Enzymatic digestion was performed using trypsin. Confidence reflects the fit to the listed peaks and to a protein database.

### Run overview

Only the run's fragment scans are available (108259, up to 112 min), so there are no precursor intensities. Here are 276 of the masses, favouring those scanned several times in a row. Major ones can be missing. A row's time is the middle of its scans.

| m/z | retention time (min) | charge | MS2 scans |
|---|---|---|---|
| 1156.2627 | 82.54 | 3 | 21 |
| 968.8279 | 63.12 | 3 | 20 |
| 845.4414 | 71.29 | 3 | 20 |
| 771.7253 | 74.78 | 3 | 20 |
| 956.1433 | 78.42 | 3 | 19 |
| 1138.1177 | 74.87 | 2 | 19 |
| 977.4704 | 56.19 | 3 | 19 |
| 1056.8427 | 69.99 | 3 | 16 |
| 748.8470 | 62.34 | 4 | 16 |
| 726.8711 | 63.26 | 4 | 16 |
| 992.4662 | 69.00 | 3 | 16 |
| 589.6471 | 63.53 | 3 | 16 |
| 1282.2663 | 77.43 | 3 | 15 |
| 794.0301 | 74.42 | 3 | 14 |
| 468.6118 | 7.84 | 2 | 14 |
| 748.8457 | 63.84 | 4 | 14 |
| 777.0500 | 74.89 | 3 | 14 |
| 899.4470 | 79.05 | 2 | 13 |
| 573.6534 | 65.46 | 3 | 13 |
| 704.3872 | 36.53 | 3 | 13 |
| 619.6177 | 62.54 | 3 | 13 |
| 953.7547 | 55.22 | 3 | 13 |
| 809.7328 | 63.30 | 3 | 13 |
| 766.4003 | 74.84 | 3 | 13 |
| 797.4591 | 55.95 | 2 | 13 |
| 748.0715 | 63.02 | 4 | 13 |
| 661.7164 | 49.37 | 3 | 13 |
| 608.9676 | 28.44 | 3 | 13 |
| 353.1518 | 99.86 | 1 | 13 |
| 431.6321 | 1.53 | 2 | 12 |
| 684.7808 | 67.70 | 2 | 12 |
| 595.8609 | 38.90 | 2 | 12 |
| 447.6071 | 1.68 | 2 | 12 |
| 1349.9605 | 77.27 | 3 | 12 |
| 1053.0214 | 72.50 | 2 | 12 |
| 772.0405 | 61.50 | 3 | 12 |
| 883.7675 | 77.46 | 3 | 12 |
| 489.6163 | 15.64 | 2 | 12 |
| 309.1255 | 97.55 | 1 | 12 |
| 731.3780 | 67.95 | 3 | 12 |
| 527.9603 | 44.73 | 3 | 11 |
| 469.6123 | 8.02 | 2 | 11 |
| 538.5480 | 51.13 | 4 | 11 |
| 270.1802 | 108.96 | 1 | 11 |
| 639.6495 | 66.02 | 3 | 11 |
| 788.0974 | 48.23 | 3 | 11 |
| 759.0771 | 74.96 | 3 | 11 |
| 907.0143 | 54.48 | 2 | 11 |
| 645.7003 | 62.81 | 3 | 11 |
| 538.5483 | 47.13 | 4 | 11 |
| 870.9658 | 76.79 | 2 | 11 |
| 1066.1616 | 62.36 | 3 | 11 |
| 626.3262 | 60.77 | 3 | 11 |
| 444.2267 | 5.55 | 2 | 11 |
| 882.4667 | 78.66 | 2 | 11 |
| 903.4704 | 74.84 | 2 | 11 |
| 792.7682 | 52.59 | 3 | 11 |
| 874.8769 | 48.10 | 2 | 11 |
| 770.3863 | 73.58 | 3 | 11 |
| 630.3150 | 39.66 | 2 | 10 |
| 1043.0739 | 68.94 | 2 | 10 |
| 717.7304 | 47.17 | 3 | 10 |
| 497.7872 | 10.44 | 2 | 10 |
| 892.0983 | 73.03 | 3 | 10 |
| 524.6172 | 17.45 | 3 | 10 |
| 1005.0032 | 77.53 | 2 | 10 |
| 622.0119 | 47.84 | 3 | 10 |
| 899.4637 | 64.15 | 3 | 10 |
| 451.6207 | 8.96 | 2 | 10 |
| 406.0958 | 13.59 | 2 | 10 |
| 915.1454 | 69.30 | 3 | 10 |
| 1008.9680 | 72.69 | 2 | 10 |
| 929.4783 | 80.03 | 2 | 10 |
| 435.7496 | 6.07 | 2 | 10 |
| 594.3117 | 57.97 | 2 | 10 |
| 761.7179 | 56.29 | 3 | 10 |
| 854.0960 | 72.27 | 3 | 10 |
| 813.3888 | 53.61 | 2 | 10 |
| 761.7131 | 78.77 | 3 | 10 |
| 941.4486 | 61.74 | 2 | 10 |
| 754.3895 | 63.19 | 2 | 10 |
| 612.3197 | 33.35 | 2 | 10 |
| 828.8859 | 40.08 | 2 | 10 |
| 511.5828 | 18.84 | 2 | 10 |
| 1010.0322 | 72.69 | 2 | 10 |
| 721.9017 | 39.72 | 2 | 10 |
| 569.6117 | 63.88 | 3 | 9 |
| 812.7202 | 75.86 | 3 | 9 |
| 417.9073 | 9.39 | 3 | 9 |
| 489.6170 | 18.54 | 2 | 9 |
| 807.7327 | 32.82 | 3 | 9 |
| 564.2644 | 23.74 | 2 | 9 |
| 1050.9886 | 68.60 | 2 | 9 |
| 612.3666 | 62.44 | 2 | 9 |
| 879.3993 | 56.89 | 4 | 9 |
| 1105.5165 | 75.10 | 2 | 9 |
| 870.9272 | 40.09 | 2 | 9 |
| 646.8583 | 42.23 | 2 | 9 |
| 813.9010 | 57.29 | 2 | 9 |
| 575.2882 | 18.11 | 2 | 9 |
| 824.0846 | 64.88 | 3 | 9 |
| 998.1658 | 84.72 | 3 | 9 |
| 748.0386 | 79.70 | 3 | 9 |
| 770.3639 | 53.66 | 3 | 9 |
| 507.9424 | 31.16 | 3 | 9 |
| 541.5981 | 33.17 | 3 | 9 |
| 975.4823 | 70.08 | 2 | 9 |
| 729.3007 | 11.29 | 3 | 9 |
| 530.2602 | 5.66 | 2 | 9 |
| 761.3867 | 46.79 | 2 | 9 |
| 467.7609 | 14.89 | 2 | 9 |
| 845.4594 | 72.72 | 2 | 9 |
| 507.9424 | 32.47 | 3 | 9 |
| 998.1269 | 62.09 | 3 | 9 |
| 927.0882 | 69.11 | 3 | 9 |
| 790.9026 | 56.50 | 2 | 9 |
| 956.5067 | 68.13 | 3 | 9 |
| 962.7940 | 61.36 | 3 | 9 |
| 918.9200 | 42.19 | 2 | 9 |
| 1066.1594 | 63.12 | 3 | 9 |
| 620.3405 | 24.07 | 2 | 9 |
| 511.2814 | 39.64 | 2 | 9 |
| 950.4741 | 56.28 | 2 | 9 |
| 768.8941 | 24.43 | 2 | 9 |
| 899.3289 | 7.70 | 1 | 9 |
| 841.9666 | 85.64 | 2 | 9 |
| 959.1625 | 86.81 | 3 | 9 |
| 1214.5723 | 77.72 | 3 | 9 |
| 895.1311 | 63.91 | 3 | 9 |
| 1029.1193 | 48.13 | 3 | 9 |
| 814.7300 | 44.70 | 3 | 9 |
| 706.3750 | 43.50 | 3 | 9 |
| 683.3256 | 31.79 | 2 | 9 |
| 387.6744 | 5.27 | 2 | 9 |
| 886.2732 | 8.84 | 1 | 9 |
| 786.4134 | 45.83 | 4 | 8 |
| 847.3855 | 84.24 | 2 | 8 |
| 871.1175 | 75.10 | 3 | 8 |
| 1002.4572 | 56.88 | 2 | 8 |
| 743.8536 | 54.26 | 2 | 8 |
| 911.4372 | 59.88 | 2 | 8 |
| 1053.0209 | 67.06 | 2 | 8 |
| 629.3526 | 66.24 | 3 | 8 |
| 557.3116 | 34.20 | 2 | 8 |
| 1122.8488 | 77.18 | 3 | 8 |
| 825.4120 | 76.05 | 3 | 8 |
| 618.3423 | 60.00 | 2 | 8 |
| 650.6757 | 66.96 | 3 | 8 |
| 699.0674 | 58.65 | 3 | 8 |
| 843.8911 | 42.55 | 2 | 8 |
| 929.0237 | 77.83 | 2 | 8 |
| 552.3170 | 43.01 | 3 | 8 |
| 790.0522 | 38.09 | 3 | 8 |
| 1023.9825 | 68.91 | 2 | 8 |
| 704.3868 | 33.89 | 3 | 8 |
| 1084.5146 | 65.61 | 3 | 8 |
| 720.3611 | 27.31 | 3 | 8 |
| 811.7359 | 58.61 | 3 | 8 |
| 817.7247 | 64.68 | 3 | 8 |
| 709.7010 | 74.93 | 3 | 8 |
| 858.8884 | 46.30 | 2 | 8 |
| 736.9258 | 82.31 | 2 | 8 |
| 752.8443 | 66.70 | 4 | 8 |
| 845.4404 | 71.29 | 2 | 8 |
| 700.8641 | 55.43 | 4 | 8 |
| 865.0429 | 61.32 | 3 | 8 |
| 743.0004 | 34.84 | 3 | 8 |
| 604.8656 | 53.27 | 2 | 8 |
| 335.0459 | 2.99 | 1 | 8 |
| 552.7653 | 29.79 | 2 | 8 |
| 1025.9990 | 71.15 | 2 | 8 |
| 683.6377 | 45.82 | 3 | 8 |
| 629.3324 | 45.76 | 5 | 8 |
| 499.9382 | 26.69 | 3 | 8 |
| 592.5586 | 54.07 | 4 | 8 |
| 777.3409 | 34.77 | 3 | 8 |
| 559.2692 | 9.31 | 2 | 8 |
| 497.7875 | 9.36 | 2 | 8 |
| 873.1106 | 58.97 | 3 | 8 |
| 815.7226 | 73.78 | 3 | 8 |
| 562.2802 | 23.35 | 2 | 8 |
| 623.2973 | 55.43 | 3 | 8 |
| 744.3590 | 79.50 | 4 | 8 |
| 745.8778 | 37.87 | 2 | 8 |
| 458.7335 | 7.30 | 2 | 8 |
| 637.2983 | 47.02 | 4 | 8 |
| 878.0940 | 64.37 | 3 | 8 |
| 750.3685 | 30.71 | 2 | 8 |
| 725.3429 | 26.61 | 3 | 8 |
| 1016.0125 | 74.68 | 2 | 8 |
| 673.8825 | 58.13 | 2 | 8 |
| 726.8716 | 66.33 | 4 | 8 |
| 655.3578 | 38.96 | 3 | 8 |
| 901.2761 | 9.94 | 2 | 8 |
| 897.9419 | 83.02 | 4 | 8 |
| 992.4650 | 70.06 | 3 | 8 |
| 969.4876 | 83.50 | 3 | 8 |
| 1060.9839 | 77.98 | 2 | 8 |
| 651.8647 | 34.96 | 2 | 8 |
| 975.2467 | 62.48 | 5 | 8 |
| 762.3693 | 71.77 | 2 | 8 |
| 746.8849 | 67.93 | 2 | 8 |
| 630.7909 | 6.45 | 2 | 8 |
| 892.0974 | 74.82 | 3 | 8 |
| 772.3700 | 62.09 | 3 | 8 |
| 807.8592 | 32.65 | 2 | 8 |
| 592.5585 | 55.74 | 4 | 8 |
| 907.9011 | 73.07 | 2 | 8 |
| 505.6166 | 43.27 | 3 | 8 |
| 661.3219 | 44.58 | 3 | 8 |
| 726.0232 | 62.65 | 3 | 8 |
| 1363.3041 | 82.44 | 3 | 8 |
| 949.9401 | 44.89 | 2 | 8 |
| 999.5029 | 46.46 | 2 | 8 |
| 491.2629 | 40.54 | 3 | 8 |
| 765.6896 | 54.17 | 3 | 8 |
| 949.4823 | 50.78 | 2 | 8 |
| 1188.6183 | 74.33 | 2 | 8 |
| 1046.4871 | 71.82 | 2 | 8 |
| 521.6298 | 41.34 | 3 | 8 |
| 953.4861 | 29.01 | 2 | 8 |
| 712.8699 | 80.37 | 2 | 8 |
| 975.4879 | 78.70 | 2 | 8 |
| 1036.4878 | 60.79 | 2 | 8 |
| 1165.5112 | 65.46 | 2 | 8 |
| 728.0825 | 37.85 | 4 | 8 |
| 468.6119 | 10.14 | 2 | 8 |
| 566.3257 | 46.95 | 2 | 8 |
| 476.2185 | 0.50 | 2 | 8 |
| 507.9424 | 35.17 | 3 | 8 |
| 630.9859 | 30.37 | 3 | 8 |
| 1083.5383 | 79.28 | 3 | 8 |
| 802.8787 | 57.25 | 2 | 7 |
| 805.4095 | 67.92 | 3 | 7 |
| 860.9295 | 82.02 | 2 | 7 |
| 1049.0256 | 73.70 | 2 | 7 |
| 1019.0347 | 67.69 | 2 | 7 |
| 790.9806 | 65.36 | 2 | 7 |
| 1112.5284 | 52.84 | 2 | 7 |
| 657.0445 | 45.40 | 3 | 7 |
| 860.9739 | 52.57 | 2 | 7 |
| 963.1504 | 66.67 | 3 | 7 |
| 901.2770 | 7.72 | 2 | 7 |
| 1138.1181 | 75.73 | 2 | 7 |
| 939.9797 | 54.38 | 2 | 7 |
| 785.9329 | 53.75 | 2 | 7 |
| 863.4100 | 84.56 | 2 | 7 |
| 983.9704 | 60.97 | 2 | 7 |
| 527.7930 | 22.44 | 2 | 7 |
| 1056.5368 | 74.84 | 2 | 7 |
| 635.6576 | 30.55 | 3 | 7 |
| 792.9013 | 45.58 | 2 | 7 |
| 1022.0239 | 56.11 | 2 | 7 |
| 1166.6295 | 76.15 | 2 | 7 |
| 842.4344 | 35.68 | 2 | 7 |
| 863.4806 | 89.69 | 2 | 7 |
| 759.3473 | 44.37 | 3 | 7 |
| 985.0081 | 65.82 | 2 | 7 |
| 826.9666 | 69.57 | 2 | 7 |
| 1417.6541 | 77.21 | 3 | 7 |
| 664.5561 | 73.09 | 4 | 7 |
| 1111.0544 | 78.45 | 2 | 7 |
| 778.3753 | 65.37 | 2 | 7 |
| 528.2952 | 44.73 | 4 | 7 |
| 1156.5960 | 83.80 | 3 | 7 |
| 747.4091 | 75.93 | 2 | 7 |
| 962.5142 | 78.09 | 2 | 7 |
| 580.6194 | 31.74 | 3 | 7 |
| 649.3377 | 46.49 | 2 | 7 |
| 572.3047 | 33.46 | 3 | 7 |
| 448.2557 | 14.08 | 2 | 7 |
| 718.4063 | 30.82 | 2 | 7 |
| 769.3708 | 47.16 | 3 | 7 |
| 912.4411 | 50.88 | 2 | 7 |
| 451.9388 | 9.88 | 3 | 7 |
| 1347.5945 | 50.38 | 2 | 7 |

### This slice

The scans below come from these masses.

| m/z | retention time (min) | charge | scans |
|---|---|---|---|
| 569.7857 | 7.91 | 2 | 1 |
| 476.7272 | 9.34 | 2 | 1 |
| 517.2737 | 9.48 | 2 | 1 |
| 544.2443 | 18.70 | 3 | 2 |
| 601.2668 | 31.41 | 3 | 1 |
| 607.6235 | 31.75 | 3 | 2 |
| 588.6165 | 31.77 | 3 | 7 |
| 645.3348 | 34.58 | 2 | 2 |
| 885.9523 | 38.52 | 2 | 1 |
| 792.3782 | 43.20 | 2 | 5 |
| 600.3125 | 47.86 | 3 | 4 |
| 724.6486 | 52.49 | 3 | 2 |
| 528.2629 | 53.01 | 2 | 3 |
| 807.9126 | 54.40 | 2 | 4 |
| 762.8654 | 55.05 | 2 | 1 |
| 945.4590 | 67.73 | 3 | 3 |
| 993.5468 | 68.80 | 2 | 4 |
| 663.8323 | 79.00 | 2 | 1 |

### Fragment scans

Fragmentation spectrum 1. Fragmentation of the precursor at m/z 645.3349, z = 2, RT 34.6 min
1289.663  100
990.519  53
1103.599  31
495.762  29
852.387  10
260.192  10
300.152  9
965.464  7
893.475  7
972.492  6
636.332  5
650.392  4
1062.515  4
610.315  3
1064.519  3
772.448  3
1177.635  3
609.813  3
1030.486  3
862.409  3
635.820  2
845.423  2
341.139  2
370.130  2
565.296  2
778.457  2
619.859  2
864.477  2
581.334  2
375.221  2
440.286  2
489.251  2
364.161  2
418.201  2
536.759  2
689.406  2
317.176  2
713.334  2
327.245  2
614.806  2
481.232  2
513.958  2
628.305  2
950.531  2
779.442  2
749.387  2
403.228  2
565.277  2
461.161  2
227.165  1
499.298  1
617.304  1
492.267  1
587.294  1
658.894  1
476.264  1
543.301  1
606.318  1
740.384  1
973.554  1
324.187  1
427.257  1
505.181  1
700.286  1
Ion assignments:
260.192: y2
300.152: b3
317.176: y5-NH3^2
375.221: y3
495.762: y8^2
543.301: y9-H2O^2
609.813: y10^2
610.315: y10^2 M+1
636.332: prec-H2O^2
650.392: y5
778.457: y6
893.475: y7
972.492: y8-H2O
990.519: y8
1030.486: b9
1103.599: y9
1289.663: prec
Assignment: ADLPDQFKDLK [almost certain]

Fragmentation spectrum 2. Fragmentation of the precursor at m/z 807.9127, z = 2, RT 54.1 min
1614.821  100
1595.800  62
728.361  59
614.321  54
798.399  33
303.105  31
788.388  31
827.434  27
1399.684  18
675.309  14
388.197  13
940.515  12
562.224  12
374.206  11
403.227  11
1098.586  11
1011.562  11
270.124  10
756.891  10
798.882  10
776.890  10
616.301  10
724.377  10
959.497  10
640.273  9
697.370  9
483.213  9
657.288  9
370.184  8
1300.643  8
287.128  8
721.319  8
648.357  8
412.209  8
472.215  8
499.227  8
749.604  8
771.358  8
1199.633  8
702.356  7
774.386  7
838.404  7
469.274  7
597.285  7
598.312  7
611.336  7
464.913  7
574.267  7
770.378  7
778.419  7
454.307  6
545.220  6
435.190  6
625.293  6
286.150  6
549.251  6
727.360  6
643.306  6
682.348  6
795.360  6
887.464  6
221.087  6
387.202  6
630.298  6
Ion assignments:
403.227: y3
499.227: b5-H2O
614.321: y5
675.309: b7
728.361: y6
770.378: b8-H2O
771.358: b8-NH3
788.388: b8
827.434: y7
887.464: b9
940.515: y8
1011.562: y9
1098.586: y10
1199.633: y11
1614.821: prec
Assignment: MNGLTSAIVNPNDLR [almost certain]

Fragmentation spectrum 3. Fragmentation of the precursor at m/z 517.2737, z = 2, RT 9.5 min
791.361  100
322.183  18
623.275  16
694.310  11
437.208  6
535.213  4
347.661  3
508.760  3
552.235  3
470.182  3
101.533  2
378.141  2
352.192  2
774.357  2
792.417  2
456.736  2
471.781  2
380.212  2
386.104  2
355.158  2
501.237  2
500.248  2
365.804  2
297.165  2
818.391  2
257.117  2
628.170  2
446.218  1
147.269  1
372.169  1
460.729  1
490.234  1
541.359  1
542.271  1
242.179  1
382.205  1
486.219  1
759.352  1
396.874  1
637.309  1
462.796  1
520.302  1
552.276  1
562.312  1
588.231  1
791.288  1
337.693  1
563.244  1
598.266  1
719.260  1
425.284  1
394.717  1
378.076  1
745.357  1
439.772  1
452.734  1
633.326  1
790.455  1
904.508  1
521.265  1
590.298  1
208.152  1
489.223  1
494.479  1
Ion assignments:
242.179: b2
322.183: y2
347.661: y6^2
355.158: int. PAAD
437.208: y3
470.182: int. PAADD
535.213: y4-NH3
552.235: y4
623.275: y5
694.310: y6
791.361: y7
Assignment: LKPAADDFR via the M+1 peak [almost certain]

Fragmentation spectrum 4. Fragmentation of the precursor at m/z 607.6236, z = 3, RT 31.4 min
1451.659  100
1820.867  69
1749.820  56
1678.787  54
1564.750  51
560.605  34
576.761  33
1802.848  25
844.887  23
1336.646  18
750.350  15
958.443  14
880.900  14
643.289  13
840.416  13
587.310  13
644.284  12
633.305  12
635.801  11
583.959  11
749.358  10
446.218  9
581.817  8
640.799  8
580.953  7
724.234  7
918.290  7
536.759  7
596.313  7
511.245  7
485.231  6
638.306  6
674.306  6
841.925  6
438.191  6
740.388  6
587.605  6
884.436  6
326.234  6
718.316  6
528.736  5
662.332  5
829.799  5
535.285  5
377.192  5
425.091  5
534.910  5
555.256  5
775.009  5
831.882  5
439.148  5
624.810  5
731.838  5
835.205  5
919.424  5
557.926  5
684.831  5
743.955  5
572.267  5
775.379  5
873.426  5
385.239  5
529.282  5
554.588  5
Ion assignments:
377.192: y3
485.231: b5
576.761: y9^2
633.305: y10^2
643.289: y5
958.443: y8
1336.646: y11
1451.659: y12
1564.750: y13
1678.787: y14
1749.820: y15
1820.867: prec
Assignment: AANLDAIH[Carbamidomethyl]DTVHEMAR [highly likely]

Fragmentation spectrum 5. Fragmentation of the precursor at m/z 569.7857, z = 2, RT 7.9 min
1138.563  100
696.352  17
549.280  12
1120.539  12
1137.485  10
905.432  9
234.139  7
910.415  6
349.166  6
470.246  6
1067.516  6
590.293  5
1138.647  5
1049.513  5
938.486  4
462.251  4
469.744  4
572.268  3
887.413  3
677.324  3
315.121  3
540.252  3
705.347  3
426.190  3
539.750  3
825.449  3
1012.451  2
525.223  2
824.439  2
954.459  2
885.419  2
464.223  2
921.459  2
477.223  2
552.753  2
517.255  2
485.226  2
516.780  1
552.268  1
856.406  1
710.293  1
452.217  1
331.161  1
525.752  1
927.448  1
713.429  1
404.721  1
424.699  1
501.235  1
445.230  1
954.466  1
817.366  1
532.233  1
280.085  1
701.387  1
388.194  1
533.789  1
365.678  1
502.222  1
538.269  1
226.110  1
Ion assignments:
234.139: y2
315.121: b3
331.161: y3-H2O
349.166: y3
426.190: b4-NH3
445.230: y4-NH3
462.251: y4
469.744: y8^2
525.752: y9-NH3^2
549.280: y5
572.268: b5-H2O
590.293: b5
677.324: b6
696.352: y6
824.439: y7
887.413: b8-H2O
905.432: b8
921.459: y8-NH3
938.486: y8
1049.513: y9-H2O
1067.516: y9
1138.563: prec
Assignment: AENKFSLDSK [almost certain]

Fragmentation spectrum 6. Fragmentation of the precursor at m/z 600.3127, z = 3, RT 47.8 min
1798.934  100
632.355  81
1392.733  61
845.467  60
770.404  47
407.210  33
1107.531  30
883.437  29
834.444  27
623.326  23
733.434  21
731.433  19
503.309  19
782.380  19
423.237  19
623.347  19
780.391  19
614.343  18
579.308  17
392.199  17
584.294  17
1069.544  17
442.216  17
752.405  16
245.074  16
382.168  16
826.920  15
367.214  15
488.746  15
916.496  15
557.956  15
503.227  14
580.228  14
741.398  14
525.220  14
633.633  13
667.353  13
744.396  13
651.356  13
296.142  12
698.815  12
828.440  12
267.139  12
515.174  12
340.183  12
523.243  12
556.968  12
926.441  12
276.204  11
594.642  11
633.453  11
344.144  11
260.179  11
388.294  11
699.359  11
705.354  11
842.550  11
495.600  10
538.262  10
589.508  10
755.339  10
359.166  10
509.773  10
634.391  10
Ion assignments: no assignments
Assignment: none found

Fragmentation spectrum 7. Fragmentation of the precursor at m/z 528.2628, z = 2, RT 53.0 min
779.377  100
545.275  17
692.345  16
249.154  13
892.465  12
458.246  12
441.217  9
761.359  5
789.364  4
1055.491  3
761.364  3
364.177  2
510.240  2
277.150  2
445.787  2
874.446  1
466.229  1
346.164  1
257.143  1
Ion assignments:
249.154: a2
277.150: b2
364.177: b3
441.217: y3-NH3
458.246: y3
545.275: y4
692.345: y5
761.364: y6-H2O
779.377: y6
874.446: y7-H2O
892.465: y7
Assignment: YLSFSPWR [almost certain]

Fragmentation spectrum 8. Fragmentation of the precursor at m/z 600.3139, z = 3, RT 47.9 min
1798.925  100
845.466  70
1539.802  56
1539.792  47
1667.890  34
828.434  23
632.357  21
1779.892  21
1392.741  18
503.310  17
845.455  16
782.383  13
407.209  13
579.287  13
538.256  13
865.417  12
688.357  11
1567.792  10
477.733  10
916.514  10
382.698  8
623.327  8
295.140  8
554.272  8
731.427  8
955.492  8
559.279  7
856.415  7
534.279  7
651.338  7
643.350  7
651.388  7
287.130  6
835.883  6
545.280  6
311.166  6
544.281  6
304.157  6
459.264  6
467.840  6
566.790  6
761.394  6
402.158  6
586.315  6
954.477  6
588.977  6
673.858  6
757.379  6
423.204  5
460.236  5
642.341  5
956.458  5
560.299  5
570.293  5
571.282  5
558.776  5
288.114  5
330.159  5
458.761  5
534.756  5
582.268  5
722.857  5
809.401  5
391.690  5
Ion assignments: no assignments
Assignment: no reliable match

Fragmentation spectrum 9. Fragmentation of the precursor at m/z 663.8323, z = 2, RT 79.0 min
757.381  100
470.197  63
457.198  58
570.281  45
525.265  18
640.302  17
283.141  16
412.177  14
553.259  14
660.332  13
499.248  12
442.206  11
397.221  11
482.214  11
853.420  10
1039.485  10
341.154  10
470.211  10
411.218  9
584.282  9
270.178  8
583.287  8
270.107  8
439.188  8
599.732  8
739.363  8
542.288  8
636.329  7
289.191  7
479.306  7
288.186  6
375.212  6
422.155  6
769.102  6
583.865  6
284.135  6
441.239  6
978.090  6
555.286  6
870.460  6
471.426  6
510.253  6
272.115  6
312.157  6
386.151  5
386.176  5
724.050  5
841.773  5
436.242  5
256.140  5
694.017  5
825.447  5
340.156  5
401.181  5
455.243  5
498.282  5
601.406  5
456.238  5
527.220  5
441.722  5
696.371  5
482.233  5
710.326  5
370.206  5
Ion assignments:
270.178: y3-H2O
288.186: y3
341.154: int. PWG
397.221: int. LPW
411.218: int. AELP
439.188: b5-H2O
456.238: y5-H2O
457.198: b5
470.197: int. PWGE
542.288: a6
553.259: b6-NH3
570.281: b6
640.302: int. PWGEIG
660.332: y6
739.363: y7-H2O
757.381: y7
853.420: b8
870.460: y8
1039.485: b10
Assignment: ANAAELPWGEIGV [more likely than not]

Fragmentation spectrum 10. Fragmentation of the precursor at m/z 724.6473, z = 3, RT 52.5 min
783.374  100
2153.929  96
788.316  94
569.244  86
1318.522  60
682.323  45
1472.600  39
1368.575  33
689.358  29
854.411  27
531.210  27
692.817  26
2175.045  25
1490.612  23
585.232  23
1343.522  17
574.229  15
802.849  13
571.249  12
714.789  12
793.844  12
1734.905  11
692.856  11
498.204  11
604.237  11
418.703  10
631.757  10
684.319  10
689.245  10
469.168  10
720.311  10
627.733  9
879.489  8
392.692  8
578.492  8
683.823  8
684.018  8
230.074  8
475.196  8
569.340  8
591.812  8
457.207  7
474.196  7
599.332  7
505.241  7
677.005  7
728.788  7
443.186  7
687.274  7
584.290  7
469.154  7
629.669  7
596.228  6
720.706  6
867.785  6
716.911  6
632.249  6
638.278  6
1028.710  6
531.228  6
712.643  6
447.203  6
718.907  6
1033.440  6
Ion assignments:
230.074: int. DN
418.703: y7-H2O^2
443.186: b8^2
469.168: b4
474.196: int. PFDN
498.204: y3
569.244: y4
574.229: b10^2
682.323: y5
689.245: b6
692.817: y12^2
783.374: y6
788.316: b7
793.844: b15-NH3^2
854.411: y7
1318.522: b12
1472.600: b14-H2O
1490.612: b14
Assignment: DDTHYGVPFDNGATIAC[Carbamidomethyl]YR [almost certain]

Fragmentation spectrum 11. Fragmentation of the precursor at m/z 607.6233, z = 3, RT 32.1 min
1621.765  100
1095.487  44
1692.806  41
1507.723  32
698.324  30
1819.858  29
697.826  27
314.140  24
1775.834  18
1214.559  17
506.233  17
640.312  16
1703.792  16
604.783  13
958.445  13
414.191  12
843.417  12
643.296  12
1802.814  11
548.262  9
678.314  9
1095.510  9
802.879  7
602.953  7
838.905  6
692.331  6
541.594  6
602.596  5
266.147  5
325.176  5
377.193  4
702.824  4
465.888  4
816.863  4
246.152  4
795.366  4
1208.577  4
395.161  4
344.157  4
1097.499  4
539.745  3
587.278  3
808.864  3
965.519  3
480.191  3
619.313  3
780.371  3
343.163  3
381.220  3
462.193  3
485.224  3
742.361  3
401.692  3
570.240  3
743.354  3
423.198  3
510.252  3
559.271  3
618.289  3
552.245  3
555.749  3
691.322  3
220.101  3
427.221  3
The same precursor as scan 4. A modification may sit on another residue here, which would move the fragments between the two sites. Recurring here: scan 4's y3, y5 and y8.
Ion assignments:
246.152: y2
314.140: b3
377.193: y3
506.233: y4
539.745: y9-NH3^2
548.262: y9^2
640.312: y11^2
643.296: y5
697.826: y12^2
698.324: y12^2 M+1
742.361: y6
802.879: y14-NH3^2
843.417: y7
958.445: y8
1095.510: y9
1208.577: y10
1507.723: y13
1621.765: y14
1692.806: y15
Assignment: [Carbamidomethyl]-AANLDAIHDTVHEMAR [highly likely]

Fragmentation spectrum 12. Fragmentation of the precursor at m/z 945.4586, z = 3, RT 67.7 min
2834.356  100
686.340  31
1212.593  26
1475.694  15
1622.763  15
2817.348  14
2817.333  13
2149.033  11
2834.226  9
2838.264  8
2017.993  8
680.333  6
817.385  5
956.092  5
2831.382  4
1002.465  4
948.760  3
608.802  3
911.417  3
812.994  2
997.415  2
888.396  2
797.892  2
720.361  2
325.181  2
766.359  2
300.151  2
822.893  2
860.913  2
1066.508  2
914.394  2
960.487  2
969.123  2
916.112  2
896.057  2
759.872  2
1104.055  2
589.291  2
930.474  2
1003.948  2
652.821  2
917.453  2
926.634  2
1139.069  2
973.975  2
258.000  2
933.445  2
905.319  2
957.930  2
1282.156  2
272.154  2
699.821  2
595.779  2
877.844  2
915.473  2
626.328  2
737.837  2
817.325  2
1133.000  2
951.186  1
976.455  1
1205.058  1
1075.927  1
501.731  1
Ion assignments:
272.154: b3
300.151: int. EIG
501.731: y9^2
589.291: y5
595.779: b11^2
680.333: y12^2
686.340: y6
737.837: y13^2
766.359: y14^2
817.385: y7
822.893: y15^2
973.975: b18^2
1002.465: y9
1066.508: b20-NH3^2
1212.593: y11
1475.694: b14
1622.763: b15
2017.993: b19
2149.033: b20
2834.356: prec
Assignment: TGLTADC[Carbamidomethyl]TKLEIGDFPINAMPGQEQK [highly likely]

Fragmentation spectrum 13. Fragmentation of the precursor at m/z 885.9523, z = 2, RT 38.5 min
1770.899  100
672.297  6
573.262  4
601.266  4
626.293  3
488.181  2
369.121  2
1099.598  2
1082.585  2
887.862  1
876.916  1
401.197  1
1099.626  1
Ion assignments:
369.121: b3-H2O
488.181: b4
601.266: b5
672.297: b6
1082.585: y12-NH3
1099.598: y12
1770.899: prec
Assignment: C[Pyro-carbamidomethyl]KDTIAPTGTIAQGVGAK [about even]

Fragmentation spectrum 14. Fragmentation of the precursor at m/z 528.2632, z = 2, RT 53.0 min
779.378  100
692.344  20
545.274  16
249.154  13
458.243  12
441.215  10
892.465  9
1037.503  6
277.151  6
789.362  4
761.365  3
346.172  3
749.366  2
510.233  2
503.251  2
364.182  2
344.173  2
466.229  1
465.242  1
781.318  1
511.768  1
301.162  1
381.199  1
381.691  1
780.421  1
The same precursor as scan 7 and at about the same time. Shared peaks include that scan's b2, b3, y3, y4, y5, y6 and y7.
Ion assignments:
249.154: a2
277.151: b2
344.173: y2-NH3
346.172: b3-H2O
364.182: b3
441.215: y3-NH3
458.243: y3
545.274: y4
692.344: y5
761.365: y6-H2O
779.378: y6
892.465: y7
Assignment: YLSFSPWR [almost certain]

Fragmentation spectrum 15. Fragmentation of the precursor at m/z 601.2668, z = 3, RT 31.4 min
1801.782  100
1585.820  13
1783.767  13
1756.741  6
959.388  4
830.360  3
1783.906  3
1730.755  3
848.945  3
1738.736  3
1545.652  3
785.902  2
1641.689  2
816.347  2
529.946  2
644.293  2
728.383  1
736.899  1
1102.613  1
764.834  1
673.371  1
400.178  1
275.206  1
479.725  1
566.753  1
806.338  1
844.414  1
Ion assignments:
764.834: y13-NH3^2
830.360: y14^2
959.388: b9
1545.652: y13
1641.689: y14-H2O
1730.755: y15
Assignment: AANLDAIHDTVHEMAR with a calcium ion in place of two protons (+37.947 Da) (unlocalised) [about even]

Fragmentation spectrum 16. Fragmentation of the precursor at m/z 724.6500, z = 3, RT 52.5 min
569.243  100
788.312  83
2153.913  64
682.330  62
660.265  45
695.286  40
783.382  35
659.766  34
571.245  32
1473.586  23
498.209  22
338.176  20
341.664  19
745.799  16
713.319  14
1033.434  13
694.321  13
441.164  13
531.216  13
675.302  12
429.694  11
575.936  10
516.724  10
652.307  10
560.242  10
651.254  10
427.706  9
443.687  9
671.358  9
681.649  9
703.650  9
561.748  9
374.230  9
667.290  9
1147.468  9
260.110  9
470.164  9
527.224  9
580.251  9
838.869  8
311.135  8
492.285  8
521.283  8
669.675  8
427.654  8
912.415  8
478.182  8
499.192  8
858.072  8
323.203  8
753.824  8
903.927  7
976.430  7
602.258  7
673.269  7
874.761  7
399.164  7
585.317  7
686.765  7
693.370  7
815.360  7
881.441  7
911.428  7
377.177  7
The same precursor as scan 10 and at about the same time. The peaks in common include that scan's b7, y3, y4, y5 and y6.
Ion assignments:
338.176: y2
341.664: y5^2
427.706: y7^2
498.209: y3
516.724: b9^2
531.216: int. PFDNG
561.748: y10-H2O^2
569.243: y4
651.254: b12-NH3^2
659.766: b12^2
660.265: b12^2 M+1
682.330: y5
686.765: b13-NH3^2
695.286: b13^2
745.799: b14^2
783.382: y6
788.312: b7
911.428: y8
912.415: y16-NH3^2
1147.468: b10
1473.586: b14-NH3
Assignment: DDTHYGVPFDNGATIAC[Carbamidomethyl]YR [almost certain]

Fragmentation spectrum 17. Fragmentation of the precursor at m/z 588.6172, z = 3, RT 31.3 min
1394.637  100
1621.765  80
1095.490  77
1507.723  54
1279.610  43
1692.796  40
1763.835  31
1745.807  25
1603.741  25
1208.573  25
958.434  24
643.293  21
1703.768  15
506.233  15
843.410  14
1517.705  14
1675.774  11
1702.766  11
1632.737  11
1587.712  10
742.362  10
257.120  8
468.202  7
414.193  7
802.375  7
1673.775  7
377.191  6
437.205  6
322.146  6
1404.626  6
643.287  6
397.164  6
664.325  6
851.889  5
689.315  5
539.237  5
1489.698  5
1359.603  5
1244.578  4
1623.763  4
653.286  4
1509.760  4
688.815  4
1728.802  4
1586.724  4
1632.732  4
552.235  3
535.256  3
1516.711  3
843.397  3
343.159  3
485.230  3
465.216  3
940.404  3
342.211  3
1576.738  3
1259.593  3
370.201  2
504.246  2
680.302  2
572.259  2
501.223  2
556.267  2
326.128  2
Relative to scan 11, this peptide measures about 57.02 Da lighter. The peaks in common include that scan's y6, y7, y8, y9, y10, y13, y14 and y15. Moved by the same mass: scan 11's b3 to 257.120.
Ion assignments:
257.120: b3
322.146: y5^2
342.211: a4
343.159: int. NLD
370.201: b4
377.191: y3
414.193: int. ANLD
468.202: b5-NH3
485.230: b5
506.233: y4
539.237: b6-NH3
556.267: b6
643.293: y5
688.815: y12-H2O^2
689.315: y12-NH3^2
742.362: y6
802.375: y14-H2O^2
843.410: y7
958.434: y8
1095.490: y9
1208.573: y10
1279.610: y11
1394.637: y12
1489.698: y13-H2O
1507.723: y13
1603.741: y14-H2O
1621.765: y14
1675.774: y15-NH3
1692.796: y15
1763.835: prec
Assignment: AANLDAIHDTVHEMAR [almost certain]

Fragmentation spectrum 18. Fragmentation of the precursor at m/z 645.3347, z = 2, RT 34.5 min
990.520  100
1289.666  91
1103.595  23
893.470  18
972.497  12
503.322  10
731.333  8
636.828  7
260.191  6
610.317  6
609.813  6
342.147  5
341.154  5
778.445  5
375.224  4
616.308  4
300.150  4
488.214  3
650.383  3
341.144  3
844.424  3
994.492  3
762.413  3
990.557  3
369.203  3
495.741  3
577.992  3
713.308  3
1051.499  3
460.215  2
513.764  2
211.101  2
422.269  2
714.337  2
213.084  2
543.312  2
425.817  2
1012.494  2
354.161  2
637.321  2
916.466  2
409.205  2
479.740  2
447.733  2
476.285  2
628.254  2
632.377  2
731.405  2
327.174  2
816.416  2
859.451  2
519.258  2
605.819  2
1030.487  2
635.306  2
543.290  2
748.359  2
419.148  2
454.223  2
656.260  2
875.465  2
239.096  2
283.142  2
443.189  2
Same precursor as scan 1 and at about the same time. Shared peaks include that scan's b9, y3, y5, y6, y7, y8, y9 and y10^2.
Ion assignments:
213.084: int. PD
300.150: b3
341.144: int. PDQ
375.224: y3
488.214: int. PDQF
503.322: y4
543.312: y9-H2O^2
609.813: y10^2
610.317: y10^2 M+1
616.308: int. PDQFK
632.377: y5-H2O
636.828: prec-NH3^2
650.383: y5
731.333: int. PDQFKD
778.445: y6
875.465: y7-H2O
893.470: y7
972.497: y8-H2O
990.520: y8
1030.487: b9
1103.595: y9
1289.666: prec
Assignment: ADLPDQFKDLK [almost certain]

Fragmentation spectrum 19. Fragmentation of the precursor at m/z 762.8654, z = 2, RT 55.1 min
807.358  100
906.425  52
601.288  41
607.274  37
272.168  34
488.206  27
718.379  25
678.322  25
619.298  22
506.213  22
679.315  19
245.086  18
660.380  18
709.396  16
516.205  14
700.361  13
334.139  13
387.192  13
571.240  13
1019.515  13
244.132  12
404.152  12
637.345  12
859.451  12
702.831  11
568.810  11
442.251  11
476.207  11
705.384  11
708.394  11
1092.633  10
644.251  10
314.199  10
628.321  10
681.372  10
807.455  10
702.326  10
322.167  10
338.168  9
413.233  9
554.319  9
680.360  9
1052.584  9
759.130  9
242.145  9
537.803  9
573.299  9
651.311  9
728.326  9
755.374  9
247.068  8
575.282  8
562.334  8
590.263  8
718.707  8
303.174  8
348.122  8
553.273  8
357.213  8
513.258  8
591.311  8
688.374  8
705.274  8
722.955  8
Ion assignments:
272.168: y2
334.139: int. GFE
387.192: y3
413.233: int. LVEA
488.206: b5-H2O
506.213: b5
590.263: y5-NH3
591.311: a6
601.288: b6-H2O
607.274: y5
619.298: b6
678.322: y6
700.361: b7-H2O
718.379: b7
807.358: y7
906.425: y8
1019.515: y9
Assignment: AGFETLVEAGYDPR [almost certain]

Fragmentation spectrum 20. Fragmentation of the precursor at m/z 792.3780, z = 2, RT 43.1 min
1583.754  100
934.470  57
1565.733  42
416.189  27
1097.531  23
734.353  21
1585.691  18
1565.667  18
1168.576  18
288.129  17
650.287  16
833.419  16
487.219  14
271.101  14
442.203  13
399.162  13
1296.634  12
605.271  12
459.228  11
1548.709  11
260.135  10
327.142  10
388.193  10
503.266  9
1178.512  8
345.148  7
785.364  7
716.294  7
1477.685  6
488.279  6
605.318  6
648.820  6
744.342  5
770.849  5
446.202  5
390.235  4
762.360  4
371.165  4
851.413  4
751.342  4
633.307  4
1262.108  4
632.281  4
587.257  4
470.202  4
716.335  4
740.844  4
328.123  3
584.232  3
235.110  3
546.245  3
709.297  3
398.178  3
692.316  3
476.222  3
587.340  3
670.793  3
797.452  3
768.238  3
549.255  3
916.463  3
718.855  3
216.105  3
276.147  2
Ion assignments:
260.135: a2
288.129: b2
327.142: b3-H2O
398.178: b4-H2O
416.189: b4
459.228: y8-NH3^2
605.318: y5
632.281: b6-H2O
648.820: y12^2
650.287: b6
716.335: y6-H2O
734.353: y6
751.342: b7
833.419: y7
916.463: y8-H2O
934.470: y8
1097.531: y9
1168.576: y10
1296.634: y12
1583.754: prec
Assignment: WTGAAYTVETDIEK [almost certain]

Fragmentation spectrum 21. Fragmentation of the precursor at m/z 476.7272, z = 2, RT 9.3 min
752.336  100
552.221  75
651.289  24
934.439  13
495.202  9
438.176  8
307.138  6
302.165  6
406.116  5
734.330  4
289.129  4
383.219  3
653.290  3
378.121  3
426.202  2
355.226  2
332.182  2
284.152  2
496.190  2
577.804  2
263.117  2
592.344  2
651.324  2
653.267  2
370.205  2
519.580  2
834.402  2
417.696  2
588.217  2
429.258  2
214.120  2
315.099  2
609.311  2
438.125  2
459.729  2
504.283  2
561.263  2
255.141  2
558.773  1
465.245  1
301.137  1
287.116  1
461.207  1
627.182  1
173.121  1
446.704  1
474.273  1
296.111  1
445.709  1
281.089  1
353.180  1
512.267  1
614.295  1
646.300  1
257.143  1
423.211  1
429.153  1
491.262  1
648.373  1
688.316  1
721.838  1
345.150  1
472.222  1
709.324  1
Ion assignments:
284.152: b3-H2O
289.129: y2-H2O
302.165: b3
307.138: y2
383.219: b4-H2O
406.116: int. GGMC[Carbamidomethyl]
417.696: y8-NH3^2
426.202: y8^2
438.176: y3
495.202: y4
552.221: y5
651.289: y6
734.330: y7-H2O
752.336: y7
Assignment: TVTVGGMC[Carbamidomethyl]K [almost certain]

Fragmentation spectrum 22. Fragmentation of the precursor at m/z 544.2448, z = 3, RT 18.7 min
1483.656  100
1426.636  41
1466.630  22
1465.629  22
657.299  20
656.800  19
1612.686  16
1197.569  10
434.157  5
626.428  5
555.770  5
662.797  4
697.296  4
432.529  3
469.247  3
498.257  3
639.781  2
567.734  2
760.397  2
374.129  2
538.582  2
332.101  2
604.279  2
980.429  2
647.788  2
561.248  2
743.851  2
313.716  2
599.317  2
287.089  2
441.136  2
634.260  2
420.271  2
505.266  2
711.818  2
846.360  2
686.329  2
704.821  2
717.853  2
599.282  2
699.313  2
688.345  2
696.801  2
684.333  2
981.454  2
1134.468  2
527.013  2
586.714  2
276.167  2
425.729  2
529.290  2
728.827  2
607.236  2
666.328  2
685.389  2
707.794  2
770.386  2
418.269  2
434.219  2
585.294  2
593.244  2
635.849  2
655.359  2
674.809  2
Ion assignments:
374.129: int. GNDS
498.257: y8^2
529.290: y5-H2O
555.770: y9^2
599.282: y10^2
607.236: b10^2
647.788: y11-H2O^2
656.800: y11^2
657.299: y11^2 M+1
685.389: y6-H2O
704.821: y12-H2O^2
1197.569: y10
1426.636: y12
1483.656: y13
Assignment: FGNDSDEYREISAK [almost certain]

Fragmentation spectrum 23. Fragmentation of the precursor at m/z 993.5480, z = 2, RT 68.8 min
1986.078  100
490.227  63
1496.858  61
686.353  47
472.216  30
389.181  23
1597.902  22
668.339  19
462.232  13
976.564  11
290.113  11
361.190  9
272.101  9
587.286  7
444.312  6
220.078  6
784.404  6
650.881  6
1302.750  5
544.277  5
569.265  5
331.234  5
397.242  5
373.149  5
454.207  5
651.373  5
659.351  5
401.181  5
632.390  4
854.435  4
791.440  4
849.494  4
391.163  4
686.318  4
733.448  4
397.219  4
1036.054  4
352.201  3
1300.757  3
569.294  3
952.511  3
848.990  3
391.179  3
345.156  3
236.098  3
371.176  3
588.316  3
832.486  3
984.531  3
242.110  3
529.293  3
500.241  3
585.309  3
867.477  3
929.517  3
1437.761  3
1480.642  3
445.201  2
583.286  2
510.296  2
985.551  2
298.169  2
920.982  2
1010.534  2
Ion assignments: no assignments
Assignment: none found

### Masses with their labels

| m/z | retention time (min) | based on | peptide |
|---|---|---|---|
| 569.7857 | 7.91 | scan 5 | AENKFSLDSK |
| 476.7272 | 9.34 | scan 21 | TVTVGGMC[Carbamidomethyl]K |
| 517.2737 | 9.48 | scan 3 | LKPAADDFR via the M+1 peak |
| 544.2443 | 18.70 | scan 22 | FGNDSDEYREISAK |
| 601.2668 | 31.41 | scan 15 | AANLDAIHDTVHEMAR plus a calcium ion in place of two protons (+37.947 Da), site not determined (only a guess) |
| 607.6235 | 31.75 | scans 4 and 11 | AANLDAIH[Carbamidomethyl]DTVHEMAR |
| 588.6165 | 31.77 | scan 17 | AANLDAIHDTVHEMAR |
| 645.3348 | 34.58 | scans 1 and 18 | ADLPDQFKDLK |
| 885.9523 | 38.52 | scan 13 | C[Pyro-carbamidomethyl]KDTIAPTGTIAQGVGAK (only a guess) |
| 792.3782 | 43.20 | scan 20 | WTGAAYTVETDIEK |
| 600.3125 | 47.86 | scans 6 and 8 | unlabelled |
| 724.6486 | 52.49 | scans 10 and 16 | DDTHYGVPFDNGATIAC[Carbamidomethyl]YR |
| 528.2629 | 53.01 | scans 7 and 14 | YLSFSPWR |
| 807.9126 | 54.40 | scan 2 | MNGLTSAIVNPNDLR |
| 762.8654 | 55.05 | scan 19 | AGFETLVEAGYDPR |
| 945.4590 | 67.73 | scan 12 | TGLTADC[Carbamidomethyl]TKLEIGDFPINAMPGQEQK |
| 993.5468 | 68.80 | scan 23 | unlabelled |
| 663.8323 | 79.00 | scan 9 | ANAAELPWGEIGV (uncertain) |